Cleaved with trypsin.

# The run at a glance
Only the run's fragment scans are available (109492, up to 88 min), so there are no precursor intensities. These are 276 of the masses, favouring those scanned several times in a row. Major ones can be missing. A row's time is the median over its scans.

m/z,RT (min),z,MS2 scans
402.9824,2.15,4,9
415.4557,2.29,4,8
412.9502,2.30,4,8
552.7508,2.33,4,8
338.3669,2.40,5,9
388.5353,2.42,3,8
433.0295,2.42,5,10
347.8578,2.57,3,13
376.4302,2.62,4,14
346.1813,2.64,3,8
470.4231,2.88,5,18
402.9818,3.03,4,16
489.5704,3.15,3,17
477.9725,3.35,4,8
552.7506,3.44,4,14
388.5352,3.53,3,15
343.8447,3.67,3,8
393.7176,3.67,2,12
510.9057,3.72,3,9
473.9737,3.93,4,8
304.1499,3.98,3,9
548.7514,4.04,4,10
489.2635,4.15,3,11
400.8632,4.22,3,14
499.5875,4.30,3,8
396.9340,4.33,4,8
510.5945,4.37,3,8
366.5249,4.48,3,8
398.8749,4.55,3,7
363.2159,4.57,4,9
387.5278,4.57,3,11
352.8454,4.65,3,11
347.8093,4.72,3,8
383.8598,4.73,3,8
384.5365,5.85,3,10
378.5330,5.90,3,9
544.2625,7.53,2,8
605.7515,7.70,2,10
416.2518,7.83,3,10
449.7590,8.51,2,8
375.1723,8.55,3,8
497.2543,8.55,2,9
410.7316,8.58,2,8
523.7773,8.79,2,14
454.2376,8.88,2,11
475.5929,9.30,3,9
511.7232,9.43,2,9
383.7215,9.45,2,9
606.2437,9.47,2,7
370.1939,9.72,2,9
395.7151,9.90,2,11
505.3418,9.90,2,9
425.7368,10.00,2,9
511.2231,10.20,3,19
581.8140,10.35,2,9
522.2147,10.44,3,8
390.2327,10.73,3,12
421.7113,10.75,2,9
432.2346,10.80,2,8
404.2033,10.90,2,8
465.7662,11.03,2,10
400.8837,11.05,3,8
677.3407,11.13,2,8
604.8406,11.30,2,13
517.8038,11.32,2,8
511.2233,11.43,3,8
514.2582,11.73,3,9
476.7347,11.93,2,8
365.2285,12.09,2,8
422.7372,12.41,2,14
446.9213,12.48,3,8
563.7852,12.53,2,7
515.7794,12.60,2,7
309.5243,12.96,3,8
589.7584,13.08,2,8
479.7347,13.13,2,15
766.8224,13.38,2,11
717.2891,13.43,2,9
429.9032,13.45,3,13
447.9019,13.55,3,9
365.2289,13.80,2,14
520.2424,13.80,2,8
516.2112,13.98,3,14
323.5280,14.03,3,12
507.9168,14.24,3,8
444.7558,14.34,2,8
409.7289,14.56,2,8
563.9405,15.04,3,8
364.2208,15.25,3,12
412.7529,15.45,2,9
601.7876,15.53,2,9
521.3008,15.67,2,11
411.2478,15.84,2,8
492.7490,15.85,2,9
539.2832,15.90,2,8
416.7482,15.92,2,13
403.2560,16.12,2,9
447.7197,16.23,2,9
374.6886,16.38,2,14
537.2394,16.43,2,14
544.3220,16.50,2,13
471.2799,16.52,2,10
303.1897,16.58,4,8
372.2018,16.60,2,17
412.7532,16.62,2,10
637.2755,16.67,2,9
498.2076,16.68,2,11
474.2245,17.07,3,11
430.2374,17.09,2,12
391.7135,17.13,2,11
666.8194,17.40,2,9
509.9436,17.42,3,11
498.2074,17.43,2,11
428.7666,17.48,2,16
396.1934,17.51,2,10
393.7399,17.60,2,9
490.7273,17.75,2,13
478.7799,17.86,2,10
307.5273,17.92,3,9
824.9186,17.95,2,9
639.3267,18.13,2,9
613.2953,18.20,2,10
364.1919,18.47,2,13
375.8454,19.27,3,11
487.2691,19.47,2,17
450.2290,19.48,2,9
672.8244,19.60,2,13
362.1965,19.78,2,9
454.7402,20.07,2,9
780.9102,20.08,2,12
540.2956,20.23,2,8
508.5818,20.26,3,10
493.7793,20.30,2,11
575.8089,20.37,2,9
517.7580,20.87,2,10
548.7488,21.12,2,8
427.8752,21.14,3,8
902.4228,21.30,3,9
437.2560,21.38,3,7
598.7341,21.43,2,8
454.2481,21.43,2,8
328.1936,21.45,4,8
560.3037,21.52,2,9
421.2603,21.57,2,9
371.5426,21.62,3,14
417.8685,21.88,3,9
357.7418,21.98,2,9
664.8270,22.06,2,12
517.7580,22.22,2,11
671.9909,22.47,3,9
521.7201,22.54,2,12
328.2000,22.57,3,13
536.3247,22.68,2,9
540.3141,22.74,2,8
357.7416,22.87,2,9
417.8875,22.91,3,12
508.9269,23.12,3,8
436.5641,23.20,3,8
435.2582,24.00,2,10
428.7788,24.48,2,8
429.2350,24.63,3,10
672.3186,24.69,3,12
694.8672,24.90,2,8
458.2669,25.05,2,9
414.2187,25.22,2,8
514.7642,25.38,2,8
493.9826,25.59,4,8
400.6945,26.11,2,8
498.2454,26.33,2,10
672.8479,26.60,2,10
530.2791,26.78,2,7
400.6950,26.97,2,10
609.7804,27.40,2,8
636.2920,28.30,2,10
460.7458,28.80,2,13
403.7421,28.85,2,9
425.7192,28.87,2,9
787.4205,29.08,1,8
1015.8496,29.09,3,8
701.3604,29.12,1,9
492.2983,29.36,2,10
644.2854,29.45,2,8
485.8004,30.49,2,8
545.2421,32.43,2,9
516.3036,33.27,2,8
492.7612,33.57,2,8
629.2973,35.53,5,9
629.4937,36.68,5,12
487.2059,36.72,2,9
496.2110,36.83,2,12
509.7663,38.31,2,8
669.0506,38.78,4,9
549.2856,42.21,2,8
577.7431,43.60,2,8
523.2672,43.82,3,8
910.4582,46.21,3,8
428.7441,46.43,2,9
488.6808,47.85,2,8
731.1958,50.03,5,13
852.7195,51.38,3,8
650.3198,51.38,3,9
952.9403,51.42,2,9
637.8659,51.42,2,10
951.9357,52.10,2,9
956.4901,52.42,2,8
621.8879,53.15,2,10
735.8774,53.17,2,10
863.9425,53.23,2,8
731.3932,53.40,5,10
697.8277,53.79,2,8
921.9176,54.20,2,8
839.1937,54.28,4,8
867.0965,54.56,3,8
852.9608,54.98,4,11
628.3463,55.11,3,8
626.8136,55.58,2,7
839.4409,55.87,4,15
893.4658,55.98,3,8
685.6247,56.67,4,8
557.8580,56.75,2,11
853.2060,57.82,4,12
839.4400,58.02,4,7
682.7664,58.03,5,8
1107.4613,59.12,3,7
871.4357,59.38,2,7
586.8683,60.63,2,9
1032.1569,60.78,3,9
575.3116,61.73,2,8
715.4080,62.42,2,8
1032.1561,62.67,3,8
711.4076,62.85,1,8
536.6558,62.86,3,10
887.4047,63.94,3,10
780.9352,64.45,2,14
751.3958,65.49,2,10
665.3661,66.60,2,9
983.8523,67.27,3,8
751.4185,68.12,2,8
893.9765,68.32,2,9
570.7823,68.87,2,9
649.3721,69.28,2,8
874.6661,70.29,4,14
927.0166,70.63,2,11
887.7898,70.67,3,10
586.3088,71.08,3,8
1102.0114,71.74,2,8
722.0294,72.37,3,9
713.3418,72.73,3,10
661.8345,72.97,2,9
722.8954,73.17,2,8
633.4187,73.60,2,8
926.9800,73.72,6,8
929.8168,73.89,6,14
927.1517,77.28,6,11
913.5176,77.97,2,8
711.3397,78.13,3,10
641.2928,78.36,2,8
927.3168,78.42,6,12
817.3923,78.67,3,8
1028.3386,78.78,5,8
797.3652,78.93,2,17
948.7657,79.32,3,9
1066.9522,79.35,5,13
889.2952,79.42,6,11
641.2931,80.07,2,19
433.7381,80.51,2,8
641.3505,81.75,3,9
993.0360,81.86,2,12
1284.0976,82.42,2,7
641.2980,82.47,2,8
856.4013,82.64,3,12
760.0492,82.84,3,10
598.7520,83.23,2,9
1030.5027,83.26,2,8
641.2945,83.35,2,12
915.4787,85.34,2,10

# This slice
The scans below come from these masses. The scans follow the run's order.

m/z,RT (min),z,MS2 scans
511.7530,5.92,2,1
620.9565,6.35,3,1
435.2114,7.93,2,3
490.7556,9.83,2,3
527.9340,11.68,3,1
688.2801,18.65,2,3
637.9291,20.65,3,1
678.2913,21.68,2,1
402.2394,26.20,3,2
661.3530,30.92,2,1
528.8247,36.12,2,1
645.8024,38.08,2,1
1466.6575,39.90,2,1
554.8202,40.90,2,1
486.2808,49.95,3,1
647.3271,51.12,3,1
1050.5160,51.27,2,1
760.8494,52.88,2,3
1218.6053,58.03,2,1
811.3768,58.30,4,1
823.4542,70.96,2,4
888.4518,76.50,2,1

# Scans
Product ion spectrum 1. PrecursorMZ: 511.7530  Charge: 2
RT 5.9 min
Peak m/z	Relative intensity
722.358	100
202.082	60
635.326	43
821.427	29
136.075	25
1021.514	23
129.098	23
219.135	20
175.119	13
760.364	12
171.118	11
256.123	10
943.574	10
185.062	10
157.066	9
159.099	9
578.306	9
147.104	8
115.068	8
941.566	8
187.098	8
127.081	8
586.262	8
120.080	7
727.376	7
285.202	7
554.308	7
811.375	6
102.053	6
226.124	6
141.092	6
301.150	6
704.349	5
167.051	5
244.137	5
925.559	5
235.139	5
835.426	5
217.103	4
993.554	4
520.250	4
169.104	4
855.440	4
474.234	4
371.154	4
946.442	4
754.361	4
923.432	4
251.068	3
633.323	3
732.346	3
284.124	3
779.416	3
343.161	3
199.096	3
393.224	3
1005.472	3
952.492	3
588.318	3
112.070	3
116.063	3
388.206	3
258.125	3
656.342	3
Interpreted peaks:
m/z 175.119: y1
m/z 393.224: y3
m/z 578.306: y5
m/z 635.326: y6
m/z 722.358: y7
m/z 821.427: y8
m/z 202.082: b2
m/z 301.150: b3
m/z 704.349: y7-H2O
m/z 284.124: b3-NH3
m/z 371.154: b4-NH3
m/z 120.080: F immonium
Interpretation: SNVSGGQAFR (secure, 99%)

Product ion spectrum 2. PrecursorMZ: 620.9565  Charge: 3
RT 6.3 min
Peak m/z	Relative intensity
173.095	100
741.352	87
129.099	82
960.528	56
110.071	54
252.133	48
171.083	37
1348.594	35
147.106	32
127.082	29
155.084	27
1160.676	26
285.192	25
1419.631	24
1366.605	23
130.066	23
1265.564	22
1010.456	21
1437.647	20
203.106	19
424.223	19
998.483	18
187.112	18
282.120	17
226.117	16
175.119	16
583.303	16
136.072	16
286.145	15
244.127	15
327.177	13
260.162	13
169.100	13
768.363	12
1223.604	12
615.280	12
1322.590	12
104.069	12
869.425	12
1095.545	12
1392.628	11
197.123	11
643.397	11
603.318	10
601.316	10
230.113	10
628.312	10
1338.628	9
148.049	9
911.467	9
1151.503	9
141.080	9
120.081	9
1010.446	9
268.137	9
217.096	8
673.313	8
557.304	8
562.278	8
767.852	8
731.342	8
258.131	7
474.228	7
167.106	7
Interpreted peaks:
m/z 173.095: y2
m/z 230.113: y3
m/z 424.223: y5
m/z 1151.503: b10
m/z 1265.564: b11
m/z 1366.605: b12
m/z 1437.647: b13
m/z 767.852: b14^2+
m/z 1348.594: b12-H2O
m/z 1419.631: b13-H2O
m/z 615.280: prec-NH3^3+
m/z 252.133: PPG internal
m/z 110.071: H immonium
Interpretation: LTVASHEEM(+15.99)HNTAPPGPG (favoured, 70%)

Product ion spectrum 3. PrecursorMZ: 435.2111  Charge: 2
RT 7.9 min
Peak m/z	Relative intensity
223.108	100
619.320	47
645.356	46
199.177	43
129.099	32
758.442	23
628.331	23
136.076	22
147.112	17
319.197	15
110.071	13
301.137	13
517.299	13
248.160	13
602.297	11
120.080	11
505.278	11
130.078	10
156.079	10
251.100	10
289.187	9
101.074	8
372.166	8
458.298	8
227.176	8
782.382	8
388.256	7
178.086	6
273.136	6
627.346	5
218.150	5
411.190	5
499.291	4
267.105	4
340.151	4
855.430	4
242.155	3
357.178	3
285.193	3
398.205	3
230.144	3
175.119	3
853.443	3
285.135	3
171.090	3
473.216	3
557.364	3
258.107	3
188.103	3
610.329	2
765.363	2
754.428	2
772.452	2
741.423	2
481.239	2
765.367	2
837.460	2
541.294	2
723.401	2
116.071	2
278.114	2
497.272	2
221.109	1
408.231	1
Interpreted peaks:
m/z 147.112: y1
m/z 248.160: y2
m/z 319.197: y3
m/z 505.278: y4
m/z 619.320: y5
m/z 782.382: y6
m/z 251.100: b2
m/z 602.297: y5-NH3
m/z 765.363: y6-NH3
m/z 223.108: a2
m/z 372.166: NWA internal
m/z 473.216: NWAT internal
m/z 136.076: Y immonium
Interpretation: SYNWATK (secure, 99%)

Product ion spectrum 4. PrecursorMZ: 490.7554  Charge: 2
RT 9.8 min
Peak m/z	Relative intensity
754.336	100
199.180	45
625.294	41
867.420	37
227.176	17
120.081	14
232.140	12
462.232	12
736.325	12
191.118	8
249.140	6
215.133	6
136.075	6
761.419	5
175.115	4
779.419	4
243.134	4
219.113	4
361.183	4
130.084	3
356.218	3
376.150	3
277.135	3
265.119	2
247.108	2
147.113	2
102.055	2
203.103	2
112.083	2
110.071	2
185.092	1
Interpreted peaks:
m/z 232.140: y2
m/z 361.183: y3
m/z 462.232: y4
m/z 625.294: y5
m/z 754.336: y6
m/z 867.420: y7
m/z 227.176: b2
m/z 356.218: b3
m/z 736.325: y6-H2O
m/z 199.180: a2
m/z 243.134: LE internal
m/z 247.108: YT-H2O internal
m/z 265.119: YT internal
m/z 102.055: E immonium
m/z 136.075: Y immonium
Interpretation: ILEYTEGR (secure, 99%)

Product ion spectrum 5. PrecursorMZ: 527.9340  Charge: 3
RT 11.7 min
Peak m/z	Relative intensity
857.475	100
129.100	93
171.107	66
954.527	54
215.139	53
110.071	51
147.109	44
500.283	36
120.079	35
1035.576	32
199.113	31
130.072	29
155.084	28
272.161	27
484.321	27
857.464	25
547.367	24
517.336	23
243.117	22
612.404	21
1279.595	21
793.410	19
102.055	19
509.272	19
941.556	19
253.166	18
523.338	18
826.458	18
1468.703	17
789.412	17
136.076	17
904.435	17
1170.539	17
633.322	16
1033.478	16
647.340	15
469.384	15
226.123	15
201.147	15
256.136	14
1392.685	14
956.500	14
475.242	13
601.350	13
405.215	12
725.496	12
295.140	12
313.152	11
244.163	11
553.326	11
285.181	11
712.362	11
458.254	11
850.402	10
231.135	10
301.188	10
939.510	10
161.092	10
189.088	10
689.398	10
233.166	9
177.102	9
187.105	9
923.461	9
Interpreted peaks:
m/z 633.322: y5
m/z 789.412: y7
m/z 904.435: y8
m/z 1033.478: y9
m/z 1170.539: y10
m/z 1468.703: y13
m/z 850.402: b8
m/z 475.242: b9^2+
m/z 130.072: y2-NH3^2+
m/z 500.283: y4-H2O
m/z 102.055: E immonium
m/z 110.071: H immonium
Interpretation: LAQVHEN(+0.98)GVDEITR (secure, 99%)

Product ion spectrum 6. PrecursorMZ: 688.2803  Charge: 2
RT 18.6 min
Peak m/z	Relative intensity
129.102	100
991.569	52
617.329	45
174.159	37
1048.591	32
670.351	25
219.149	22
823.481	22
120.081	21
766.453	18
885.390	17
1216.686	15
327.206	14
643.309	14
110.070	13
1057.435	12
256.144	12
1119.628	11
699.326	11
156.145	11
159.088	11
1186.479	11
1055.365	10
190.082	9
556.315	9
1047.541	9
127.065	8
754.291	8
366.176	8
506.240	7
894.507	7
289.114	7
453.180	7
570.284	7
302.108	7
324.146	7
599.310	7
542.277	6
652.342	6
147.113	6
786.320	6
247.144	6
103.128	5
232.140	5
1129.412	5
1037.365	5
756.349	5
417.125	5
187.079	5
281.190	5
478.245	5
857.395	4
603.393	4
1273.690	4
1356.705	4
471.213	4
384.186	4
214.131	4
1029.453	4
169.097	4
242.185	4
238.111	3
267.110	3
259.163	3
Interpreted peaks:
m/z 1129.412: y10
m/z 247.144: b2
m/z 570.284: b4
m/z 699.326: b5
m/z 756.349: b6
m/z 885.390: b7
m/z 219.149: a2
m/z 857.395: a7
m/z 110.070: H immonium
m/z 120.081: F immonium
Interpretation: VFWHEGENGEDG (favoured, 75%)

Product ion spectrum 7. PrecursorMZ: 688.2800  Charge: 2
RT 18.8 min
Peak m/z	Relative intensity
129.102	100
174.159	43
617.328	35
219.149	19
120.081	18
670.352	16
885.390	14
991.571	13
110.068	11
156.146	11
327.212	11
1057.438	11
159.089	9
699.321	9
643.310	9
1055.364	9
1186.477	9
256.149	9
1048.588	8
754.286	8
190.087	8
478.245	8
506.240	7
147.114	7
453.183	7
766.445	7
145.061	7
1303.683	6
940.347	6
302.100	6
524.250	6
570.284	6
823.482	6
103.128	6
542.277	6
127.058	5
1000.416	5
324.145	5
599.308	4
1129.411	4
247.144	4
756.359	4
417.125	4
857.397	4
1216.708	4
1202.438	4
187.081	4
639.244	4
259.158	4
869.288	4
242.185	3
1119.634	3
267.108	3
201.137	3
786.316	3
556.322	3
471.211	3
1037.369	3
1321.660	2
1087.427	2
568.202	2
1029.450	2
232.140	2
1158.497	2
Interpreted peaks:
m/z 1129.411: y10
m/z 247.144: b2
m/z 570.284: b4
m/z 699.321: b5
m/z 756.359: b6
m/z 885.390: b7
m/z 302.100: y3-H2O
m/z 219.149: a2
m/z 857.397: a7
m/z 110.068: H immonium
m/z 120.081: F immonium
m/z 159.089: W immonium
Interpretation: VFWHEGENGEDG (favoured, 70%)

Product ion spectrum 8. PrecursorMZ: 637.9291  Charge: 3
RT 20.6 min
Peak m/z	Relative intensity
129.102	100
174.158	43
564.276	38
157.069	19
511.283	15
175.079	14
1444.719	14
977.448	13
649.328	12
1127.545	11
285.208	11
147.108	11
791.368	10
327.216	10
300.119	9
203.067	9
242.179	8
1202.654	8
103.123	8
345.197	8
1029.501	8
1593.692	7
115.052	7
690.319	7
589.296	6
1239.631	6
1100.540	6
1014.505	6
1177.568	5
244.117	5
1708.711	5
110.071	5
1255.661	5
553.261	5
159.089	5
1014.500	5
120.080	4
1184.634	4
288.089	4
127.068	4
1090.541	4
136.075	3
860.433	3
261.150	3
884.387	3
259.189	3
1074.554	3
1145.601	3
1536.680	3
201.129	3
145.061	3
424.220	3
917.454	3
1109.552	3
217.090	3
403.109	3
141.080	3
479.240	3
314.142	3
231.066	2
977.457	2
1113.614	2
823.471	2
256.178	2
Interpreted peaks:
m/z 424.220: y3
m/z 553.261: y4
m/z 690.319: y5
m/z 791.368: y6
m/z 977.448: y7
m/z 1090.541: y8
m/z 1177.568: y9
m/z 589.296: y9^2+
m/z 1536.680: y12
m/z 1593.692: y13
m/z 1708.711: y14
m/z 203.067: b2
m/z 129.102: y1-H2O
m/z 110.071: H immonium
m/z 136.075: Y immonium
m/z 159.089: W immonium
Interpretation: SDN(+0.98)GDDESLWTHEYNK isolated at M+1 (probable, 90%)

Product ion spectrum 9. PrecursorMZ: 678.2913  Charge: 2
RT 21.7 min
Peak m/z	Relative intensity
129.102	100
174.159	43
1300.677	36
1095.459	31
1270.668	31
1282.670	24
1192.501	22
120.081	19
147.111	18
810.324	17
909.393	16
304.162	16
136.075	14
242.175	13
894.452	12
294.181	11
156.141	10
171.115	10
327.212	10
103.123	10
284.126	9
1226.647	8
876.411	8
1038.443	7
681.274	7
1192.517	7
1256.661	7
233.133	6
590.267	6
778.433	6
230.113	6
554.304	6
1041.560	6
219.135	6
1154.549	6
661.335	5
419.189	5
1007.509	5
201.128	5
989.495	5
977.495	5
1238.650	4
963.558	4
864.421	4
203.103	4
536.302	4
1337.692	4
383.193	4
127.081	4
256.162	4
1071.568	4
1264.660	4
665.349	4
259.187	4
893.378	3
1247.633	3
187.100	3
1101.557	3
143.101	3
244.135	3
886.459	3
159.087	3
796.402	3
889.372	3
Interpreted peaks:
m/z 304.162: y2
m/z 419.189: y3
m/z 681.274: y5
m/z 810.324: y6
m/z 909.393: y7
m/z 1038.443: y8
m/z 1095.459: y9
m/z 1192.517: y10
m/z 284.126: PGE internal
m/z 383.193: PGEV internal
m/z 120.081: F immonium
m/z 136.075: Y immonium
Interpretation: YPGEVEFDDER (secure, 99%)

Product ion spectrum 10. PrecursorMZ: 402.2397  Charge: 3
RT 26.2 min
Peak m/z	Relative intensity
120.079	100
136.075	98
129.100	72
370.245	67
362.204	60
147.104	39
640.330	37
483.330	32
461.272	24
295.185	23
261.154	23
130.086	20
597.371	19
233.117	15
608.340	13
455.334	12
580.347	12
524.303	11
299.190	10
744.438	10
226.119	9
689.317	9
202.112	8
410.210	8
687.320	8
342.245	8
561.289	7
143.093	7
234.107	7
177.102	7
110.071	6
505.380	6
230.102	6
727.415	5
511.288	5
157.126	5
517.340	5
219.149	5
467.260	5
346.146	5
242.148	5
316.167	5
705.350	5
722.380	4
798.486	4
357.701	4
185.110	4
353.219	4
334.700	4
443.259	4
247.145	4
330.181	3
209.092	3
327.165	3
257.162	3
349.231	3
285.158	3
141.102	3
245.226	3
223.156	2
Interpreted peaks:
m/z 261.154: y2
m/z 362.204: y3
m/z 461.272: y4
m/z 608.340: y5
m/z 722.380: y6
m/z 370.245: b4
m/z 483.330: b5
m/z 597.371: b6
m/z 299.190: b6^2+
m/z 744.438: b7
m/z 130.086: y1-NH3
m/z 443.259: y4-H2O
m/z 705.350: y6-NH3
m/z 141.102: b3-H2O^2+
m/z 353.219: b4-NH3
m/z 580.347: b6-NH3
m/z 727.415: b7-NH3
m/z 455.334: a5
m/z 219.149: FV-CO internal
m/z 242.148: GIA internal
m/z 247.145: FV internal
m/z 120.079: F immonium
Interpretation: KGIAINFVTNK (secure, 99%)

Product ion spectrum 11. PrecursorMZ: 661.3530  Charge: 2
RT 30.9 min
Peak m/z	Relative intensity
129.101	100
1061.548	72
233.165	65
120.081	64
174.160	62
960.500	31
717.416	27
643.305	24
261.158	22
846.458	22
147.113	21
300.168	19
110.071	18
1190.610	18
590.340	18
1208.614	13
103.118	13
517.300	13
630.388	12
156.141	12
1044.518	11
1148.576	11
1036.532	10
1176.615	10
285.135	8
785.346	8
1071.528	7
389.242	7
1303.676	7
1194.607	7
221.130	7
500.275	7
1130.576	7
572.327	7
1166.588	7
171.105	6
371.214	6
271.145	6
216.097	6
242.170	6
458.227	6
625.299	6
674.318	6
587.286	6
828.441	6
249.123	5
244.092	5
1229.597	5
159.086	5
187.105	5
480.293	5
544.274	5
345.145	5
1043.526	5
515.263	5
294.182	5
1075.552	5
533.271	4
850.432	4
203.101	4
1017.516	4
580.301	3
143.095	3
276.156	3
Interpreted peaks:
m/z 147.113: y1
m/z 389.242: y3
m/z 517.300: y4
m/z 630.388: y5
m/z 717.416: y6
m/z 846.458: y7
m/z 960.500: y8
m/z 1061.548: y9
m/z 1208.614: y10
m/z 261.158: b2
m/z 129.101: y1-H2O
m/z 500.275: y4-NH3
m/z 828.441: y7-H2O
m/z 1043.526: y9-H2O
m/z 1190.610: y10-H2O
m/z 587.286: b5-H2O
m/z 674.318: b6-H2O
m/z 233.165: a2
m/z 216.097: TN internal
m/z 221.130: FT-CO internal
m/z 244.092: NE internal
m/z 249.123: FT internal
m/z 458.227: ESLQ internal
m/z 120.081: F immonium
Interpretation: IFTNESLQEIK (probable, 95%)

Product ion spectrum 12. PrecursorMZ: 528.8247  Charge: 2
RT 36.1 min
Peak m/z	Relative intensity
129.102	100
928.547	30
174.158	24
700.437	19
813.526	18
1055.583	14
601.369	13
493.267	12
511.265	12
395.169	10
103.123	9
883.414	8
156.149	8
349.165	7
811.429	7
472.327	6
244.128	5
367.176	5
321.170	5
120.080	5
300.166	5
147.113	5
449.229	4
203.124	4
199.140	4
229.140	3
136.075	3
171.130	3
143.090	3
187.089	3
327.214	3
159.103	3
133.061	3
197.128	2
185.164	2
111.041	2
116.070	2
Interpreted peaks:
m/z 472.327: y4
m/z 601.369: y5
m/z 700.437: y6
m/z 813.526: y7
m/z 928.547: y8
m/z 244.128: b2
Interpretation: KDIVEALIR (secure, 99%)

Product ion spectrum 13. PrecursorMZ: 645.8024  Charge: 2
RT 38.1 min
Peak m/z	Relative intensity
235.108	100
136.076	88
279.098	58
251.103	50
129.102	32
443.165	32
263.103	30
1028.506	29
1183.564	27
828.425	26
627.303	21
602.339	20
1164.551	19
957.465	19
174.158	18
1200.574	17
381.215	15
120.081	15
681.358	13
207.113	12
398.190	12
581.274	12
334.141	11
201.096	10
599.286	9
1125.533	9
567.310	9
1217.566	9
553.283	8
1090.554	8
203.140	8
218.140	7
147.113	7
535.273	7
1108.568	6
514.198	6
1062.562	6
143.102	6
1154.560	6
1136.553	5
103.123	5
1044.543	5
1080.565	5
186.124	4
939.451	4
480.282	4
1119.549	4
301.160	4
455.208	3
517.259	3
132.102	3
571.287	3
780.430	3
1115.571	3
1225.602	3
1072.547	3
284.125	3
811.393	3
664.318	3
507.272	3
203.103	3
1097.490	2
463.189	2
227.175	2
Interpreted peaks:
m/z 147.113: y1
m/z 381.215: y3
m/z 480.282: y4
m/z 567.310: y5
m/z 681.358: y6
m/z 828.425: y7
m/z 957.465: y8
m/z 1028.506: y9
m/z 263.103: b2
m/z 334.141: b3
m/z 129.102: y1-H2O
m/z 811.393: y7-NH3
m/z 939.451: y8-H2O
m/z 235.108: a2
m/z 120.081: F immonium
m/z 136.076: Y immonium
Interpretation: DFAEFNSVYAK (secure, 99%)

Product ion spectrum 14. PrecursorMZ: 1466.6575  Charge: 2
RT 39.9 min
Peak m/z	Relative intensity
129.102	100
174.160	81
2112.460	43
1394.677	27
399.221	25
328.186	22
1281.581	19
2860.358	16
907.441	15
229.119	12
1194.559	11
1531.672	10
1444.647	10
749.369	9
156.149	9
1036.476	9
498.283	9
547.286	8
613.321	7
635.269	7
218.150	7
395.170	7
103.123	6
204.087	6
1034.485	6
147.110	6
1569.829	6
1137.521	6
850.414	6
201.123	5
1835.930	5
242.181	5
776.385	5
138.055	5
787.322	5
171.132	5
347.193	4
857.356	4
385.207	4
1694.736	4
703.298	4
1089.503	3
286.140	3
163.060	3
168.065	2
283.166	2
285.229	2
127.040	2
Interpreted peaks:
m/z 147.110: y1
m/z 218.150: y2
m/z 347.193: y3
m/z 749.369: y7
m/z 850.414: y8
m/z 907.441: y9
m/z 1036.476: y10
m/z 1137.521: y11
m/z 1194.559: y12
m/z 1281.581: y13
m/z 1444.647: y14
m/z 1531.672: y15
m/z 1694.736: y16
m/z 229.119: b2
m/z 328.186: b3
m/z 399.221: b4
m/z 498.283: b5
m/z 613.321: b6
m/z 776.385: b7
m/z 129.102: y1-H2O
m/z 201.123: a2
m/z 286.140: AVD internal
m/z 385.207: VAVD internal
Interpretation: DLVAVDYSTGSEYSYSGTEGTSDSIEAK isolated at M+1 (secure, 99%)

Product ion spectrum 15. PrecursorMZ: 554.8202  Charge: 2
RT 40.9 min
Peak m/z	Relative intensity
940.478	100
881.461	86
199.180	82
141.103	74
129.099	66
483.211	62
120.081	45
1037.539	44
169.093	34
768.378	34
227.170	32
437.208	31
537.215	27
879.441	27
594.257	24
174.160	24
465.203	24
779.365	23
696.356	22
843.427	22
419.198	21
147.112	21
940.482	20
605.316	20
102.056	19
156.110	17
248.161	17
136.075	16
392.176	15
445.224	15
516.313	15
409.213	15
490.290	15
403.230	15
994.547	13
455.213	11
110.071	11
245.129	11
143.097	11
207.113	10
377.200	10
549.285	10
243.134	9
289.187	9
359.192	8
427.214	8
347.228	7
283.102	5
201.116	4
Interpreted peaks:
m/z 147.112: y1
m/z 248.161: y2
m/z 377.200: y3
m/z 490.290: y4
m/z 605.316: y5
m/z 768.378: y6
m/z 881.461: y7
m/z 994.547: y8
m/z 359.192: y3-H2O
m/z 199.180: a2
m/z 102.056: E immonium
m/z 136.075: Y immonium
Interpretation: IILYDLETK isolated at M+1 (secure, 99%)

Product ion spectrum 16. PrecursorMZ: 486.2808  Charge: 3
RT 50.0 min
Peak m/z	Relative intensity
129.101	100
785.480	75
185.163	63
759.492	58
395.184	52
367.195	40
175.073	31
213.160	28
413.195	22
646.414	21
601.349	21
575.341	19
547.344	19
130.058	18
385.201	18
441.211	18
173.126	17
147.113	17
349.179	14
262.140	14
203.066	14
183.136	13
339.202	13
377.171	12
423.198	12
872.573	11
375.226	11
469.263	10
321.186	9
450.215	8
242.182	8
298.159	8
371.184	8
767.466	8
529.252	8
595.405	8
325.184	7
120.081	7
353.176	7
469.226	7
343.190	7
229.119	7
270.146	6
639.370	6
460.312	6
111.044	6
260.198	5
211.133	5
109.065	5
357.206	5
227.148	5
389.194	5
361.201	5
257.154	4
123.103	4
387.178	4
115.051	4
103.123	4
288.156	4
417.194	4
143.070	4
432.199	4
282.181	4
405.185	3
Interpreted peaks:
m/z 147.113: y1
m/z 262.140: y2
m/z 375.226: y3
m/z 575.341: y5
m/z 785.480: y7
m/z 203.066: b2
m/z 129.101: y1-H2O
m/z 767.466: y7-H2O
m/z 175.073: a2
m/z 288.156: a3
m/z 639.370: PISLLD internal
Interpretation: DSLDLKPISLLDK (secure, 99%)

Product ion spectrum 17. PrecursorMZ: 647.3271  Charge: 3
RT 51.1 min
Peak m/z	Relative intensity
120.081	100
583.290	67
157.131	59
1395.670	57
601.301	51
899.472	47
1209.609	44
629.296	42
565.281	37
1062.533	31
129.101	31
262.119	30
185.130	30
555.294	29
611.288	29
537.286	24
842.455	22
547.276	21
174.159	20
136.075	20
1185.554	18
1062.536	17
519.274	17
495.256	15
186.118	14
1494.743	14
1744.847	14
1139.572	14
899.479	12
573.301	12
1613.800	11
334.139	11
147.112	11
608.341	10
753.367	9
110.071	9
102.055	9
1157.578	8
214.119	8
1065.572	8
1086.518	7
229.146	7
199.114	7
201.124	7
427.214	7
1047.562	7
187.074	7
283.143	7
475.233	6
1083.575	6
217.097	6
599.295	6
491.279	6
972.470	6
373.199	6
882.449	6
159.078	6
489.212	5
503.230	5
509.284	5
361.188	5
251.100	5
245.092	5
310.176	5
Interpreted peaks:
m/z 147.112: y1
m/z 310.176: y2
m/z 495.256: y4
m/z 608.341: y5
m/z 373.199: y6^2+
m/z 842.455: y7
m/z 899.472: y8
m/z 1062.536: y9
m/z 1209.609: y10
m/z 1395.670: y12
m/z 1494.743: y13
m/z 185.130: b2
m/z 129.101: y1-H2O
m/z 882.449: y8-NH3
m/z 157.131: a2
m/z 214.119: NV internal
m/z 262.119: FN internal
m/z 334.139: GEF internal
m/z 361.188: FNV internal
m/z 102.055: E immonium
m/z 110.071: H immonium
m/z 120.081: F immonium
m/z 136.075: Y immonium
Interpretation: ALFNVGEFYGPHLANYK (secure, 99%)

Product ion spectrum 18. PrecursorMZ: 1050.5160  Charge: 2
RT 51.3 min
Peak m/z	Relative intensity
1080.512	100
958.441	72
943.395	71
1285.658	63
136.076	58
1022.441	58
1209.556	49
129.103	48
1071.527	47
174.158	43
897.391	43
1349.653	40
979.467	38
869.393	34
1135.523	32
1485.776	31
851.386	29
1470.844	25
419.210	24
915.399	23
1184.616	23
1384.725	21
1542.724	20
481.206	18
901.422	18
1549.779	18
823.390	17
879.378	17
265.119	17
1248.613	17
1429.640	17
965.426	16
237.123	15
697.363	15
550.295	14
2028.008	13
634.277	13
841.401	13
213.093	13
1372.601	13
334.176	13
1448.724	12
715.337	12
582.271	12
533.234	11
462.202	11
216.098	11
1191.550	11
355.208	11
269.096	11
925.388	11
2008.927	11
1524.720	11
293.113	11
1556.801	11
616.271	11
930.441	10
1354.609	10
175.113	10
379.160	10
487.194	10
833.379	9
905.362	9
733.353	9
Interpreted peaks:
m/z 419.210: y3
m/z 582.271: y4
m/z 965.426: y7
m/z 1022.441: y8
m/z 1135.523: y9
m/z 1248.613: y10
m/z 1349.653: y11
m/z 1448.724: y12
m/z 1549.779: y13
m/z 265.119: b2
m/z 379.160: b3
m/z 355.208: y3-CH4SO
m/z 901.422: y7-CH4SO
m/z 958.441: y8-CH4SO
m/z 1071.527: y9-CH4SO
m/z 1184.616: y10-CH4SO
m/z 1285.658: y11-CH4SO
m/z 1384.725: y12-CH4SO
m/z 1485.776: y13-CH4SO
m/z 462.202: b4-H2O
m/z 533.234: b5-H2O
m/z 634.277: b6-H2O
m/z 733.353: b7-H2O
m/z 237.123: a2
m/z 136.076: Y immonium
Interpretation: TYNTATVTLLGGYYYPM(+15.99)R (favoured, 75%); alternatively TYNTATVTLLGGYYYP(+15.99)MR (outside chance, 15%)

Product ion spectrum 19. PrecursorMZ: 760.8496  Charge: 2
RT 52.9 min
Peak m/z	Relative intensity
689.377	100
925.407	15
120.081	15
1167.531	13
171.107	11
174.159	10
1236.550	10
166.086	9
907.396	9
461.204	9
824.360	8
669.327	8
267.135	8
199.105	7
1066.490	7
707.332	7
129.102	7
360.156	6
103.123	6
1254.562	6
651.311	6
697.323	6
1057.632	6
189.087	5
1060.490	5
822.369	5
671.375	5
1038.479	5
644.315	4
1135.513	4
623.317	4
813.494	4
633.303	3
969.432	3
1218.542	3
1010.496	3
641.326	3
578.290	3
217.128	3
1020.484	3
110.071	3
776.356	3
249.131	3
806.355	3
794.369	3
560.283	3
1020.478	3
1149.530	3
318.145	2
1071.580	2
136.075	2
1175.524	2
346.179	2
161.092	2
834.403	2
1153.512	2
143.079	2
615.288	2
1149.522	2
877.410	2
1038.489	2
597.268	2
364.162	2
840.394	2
Interpreted peaks:
m/z 166.086: y1
m/z 267.135: y2
m/z 834.403: y7
m/z 1060.490: y9
m/z 1175.524: y10
m/z 199.105: b2
m/z 346.179: b3
m/z 461.204: b4
m/z 824.360: b7
m/z 925.407: b8
m/z 1038.489: b9
m/z 1167.531: b10
m/z 1254.562: b11
m/z 578.290: y5-H2O
m/z 806.355: b7-H2O
m/z 907.396: b8-H2O
m/z 1020.478: b9-H2O
m/z 1149.522: b10-H2O
m/z 1236.550: b11-H2O
m/z 1010.496: a9
m/z 360.156: PFD internal
m/z 364.162: PEH internal
m/z 707.332: PEHTIE internal
m/z 110.071: H immonium
m/z 120.081: F immonium
Interpretation: TPFDPEHTIESTF (secure, 99%)

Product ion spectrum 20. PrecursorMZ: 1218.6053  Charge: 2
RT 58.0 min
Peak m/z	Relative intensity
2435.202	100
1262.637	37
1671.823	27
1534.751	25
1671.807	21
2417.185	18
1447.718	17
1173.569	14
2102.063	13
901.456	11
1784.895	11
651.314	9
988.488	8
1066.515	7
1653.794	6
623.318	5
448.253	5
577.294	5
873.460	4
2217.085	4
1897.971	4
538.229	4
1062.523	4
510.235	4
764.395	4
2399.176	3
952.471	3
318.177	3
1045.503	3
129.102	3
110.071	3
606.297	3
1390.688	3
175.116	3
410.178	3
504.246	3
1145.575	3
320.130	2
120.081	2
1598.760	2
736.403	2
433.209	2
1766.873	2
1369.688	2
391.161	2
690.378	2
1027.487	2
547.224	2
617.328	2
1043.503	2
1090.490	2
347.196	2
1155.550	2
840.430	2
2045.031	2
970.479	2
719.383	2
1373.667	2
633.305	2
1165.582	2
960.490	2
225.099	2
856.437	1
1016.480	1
Interpreted peaks:
m/z 448.253: y4
m/z 577.294: y5
m/z 690.378: y6
m/z 952.471: y8
m/z 1066.515: y9
m/z 1165.582: y10
m/z 1262.637: y11
m/z 1390.688: y12
m/z 1447.718: y13
m/z 1534.751: y14
m/z 1671.807: y15
m/z 1784.895: y16
m/z 1897.971: y17
m/z 2045.031: y18
m/z 2102.063: y19
m/z 2217.085: y20
m/z 391.161: b4
m/z 538.229: b5
m/z 651.314: b6
m/z 764.395: b7
m/z 901.456: b8
m/z 988.488: b9
m/z 1045.503: b10
m/z 1173.569: b11
m/z 1369.688: b13
m/z 1598.760: b15
m/z 1373.667: y12-NH3
m/z 1653.794: y15-H2O
m/z 1766.873: y16-H2O
m/z 633.305: b6-H2O
m/z 970.479: b9-H2O
m/z 1155.550: b11-H2O
m/z 510.235: a5
m/z 623.318: a6
m/z 736.403: a7
m/z 873.460: a8
m/z 960.490: a9
m/z 1145.575: a11
m/z 2435.202: prec
m/z 225.099: HS internal
m/z 410.178: HSGQ internal
m/z 433.209: DGFL internal
m/z 110.071: H immonium
m/z 120.081: F immonium
Interpretation: FADGFLIHSGQPVNDFIETATR isolated at M+1 (secure, 99%)

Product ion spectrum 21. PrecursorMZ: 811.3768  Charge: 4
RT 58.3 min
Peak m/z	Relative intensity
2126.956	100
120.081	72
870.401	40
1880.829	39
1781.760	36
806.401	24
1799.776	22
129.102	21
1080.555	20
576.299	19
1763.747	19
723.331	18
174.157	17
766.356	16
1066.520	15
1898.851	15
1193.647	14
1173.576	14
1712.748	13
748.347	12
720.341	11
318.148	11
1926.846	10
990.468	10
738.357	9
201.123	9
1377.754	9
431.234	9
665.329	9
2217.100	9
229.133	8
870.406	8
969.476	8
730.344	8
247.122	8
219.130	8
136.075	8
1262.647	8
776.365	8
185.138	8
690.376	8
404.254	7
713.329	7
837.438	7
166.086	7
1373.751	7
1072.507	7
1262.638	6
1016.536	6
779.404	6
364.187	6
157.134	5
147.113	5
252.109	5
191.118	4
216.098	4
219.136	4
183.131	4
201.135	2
Interpreted peaks:
m/z 147.113: y1
m/z 404.254: y4
m/z 576.299: y6
m/z 723.331: y7
m/z 870.401: y8
m/z 969.476: y9
m/z 201.123: b2
m/z 364.187: b3
m/z 1072.507: b9
m/z 1712.748: b15
m/z 1799.776: b16
m/z 1898.851: b17
m/z 2126.956: b19
m/z 129.102: y1-H2O
m/z 806.401: y8-CH4SO
m/z 1781.760: b16-H2O
m/z 1880.829: b17-H2O
m/z 120.081: F immonium
m/z 136.075: Y immonium
Interpretation: TVYVEHDIDGTHEDTSVLDFVFM(+15.99)GDVGTK (probable, 90%)

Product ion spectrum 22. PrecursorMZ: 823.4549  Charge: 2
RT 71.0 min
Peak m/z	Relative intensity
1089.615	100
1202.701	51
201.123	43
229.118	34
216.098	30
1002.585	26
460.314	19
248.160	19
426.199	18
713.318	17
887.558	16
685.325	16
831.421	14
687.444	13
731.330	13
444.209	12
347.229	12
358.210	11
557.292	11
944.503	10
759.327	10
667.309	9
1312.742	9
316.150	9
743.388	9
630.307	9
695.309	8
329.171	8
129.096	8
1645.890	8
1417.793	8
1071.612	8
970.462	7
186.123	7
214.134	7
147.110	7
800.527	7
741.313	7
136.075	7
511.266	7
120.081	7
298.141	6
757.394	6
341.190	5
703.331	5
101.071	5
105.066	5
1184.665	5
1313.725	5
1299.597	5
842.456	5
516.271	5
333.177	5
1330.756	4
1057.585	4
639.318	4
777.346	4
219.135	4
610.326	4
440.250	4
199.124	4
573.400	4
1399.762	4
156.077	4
Interpreted peaks:
m/z 248.160: y2
m/z 347.229: y3
m/z 460.314: y4
m/z 573.400: y5
m/z 687.444: y6
m/z 800.527: y7
m/z 887.558: y8
m/z 1002.585: y9
m/z 1089.615: y10
m/z 1202.701: y11
m/z 1330.756: y12
m/z 1417.793: y13
m/z 229.118: b2
m/z 316.150: b3
m/z 444.209: b4
m/z 557.292: b5
m/z 1071.612: y10-H2O
m/z 1312.742: y12-H2O
m/z 1313.725: y12-NH3
m/z 298.141: b3-H2O
m/z 426.199: b4-H2O
m/z 201.123: a2
m/z 216.098: SQ internal
m/z 101.071: Q immonium
Interpretation: DLSQLSDSINILVTK (secure, 99%)

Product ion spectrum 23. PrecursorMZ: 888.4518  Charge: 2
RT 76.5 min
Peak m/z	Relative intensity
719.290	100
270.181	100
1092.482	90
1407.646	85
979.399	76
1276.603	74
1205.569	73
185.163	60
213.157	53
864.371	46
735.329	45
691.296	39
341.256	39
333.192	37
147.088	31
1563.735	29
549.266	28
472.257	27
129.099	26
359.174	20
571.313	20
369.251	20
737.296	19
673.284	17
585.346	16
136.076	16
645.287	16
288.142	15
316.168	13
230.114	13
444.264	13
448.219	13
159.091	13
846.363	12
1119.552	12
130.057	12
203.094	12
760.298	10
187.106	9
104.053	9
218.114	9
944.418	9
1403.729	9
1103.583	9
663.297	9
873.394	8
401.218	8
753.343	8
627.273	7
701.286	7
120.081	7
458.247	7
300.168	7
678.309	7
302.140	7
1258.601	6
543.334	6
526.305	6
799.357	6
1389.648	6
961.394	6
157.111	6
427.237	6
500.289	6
Interpreted peaks:
m/z 333.192: y2
m/z 448.219: y3
m/z 549.266: y4
m/z 678.309: y5
m/z 735.329: y6
m/z 864.371: y7
m/z 979.399: y8
m/z 1092.482: y9
m/z 1205.569: y10
m/z 1276.603: y11
m/z 1407.646: y12
m/z 1563.735: y14
m/z 213.157: b2
m/z 270.181: b3
m/z 369.251: b4
m/z 500.289: b5
m/z 316.168: y2-NH3
m/z 846.363: y7-H2O
m/z 961.394: y8-H2O
m/z 1258.601: y11-H2O
m/z 185.163: a2
m/z 341.256: a4
m/z 359.174: GVMA internal
m/z 104.053: M immonium
m/z 159.091: W immonium
Interpretation: VLGVMALLDEGETDWK (secure, 99%)

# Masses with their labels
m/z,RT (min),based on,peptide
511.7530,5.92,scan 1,SNVSGGQAFR
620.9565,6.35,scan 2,LTVASHEEM(+15.99)HNTAPPGPG (uncertain)
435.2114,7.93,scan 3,SYNWATK
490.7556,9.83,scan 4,ILEYTEGR
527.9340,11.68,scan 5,LAQVHEN(+0.98)GVDEITR
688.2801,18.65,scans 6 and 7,VFWHEGENGEDG (uncertain)
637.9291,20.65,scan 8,SDN(+0.98)GDDESLWTHEYNK isolated at M+1
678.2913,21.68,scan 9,YPGEVEFDDER
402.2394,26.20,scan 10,KGIAINFVTNK
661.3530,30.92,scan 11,IFTNESLQEIK
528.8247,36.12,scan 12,KDIVEALIR
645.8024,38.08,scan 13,DFAEFNSVYAK
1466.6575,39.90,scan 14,DLVAVDYSTGSEYSYSGTEGTSDSIEAK isolated at M+1
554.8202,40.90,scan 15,IILYDLETK isolated at M+1
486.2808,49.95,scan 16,DSLDLKPISLLDK
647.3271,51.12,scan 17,ALFNVGEFYGPHLANYK
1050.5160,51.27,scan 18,TYNTATVTLLGGYYYPM(+15.99)R (site uncertain)
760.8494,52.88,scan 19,TPFDPEHTIESTF
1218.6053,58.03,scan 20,FADGFLIHSGQPVNDFIETATR isolated at M+1
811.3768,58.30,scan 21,TVYVEHDIDGTHEDTSVLDFVFM(+15.99)GDVGTK
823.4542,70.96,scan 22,DLSQLSDSINILVTK
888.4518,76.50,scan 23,VLGVMALLDEGETDWK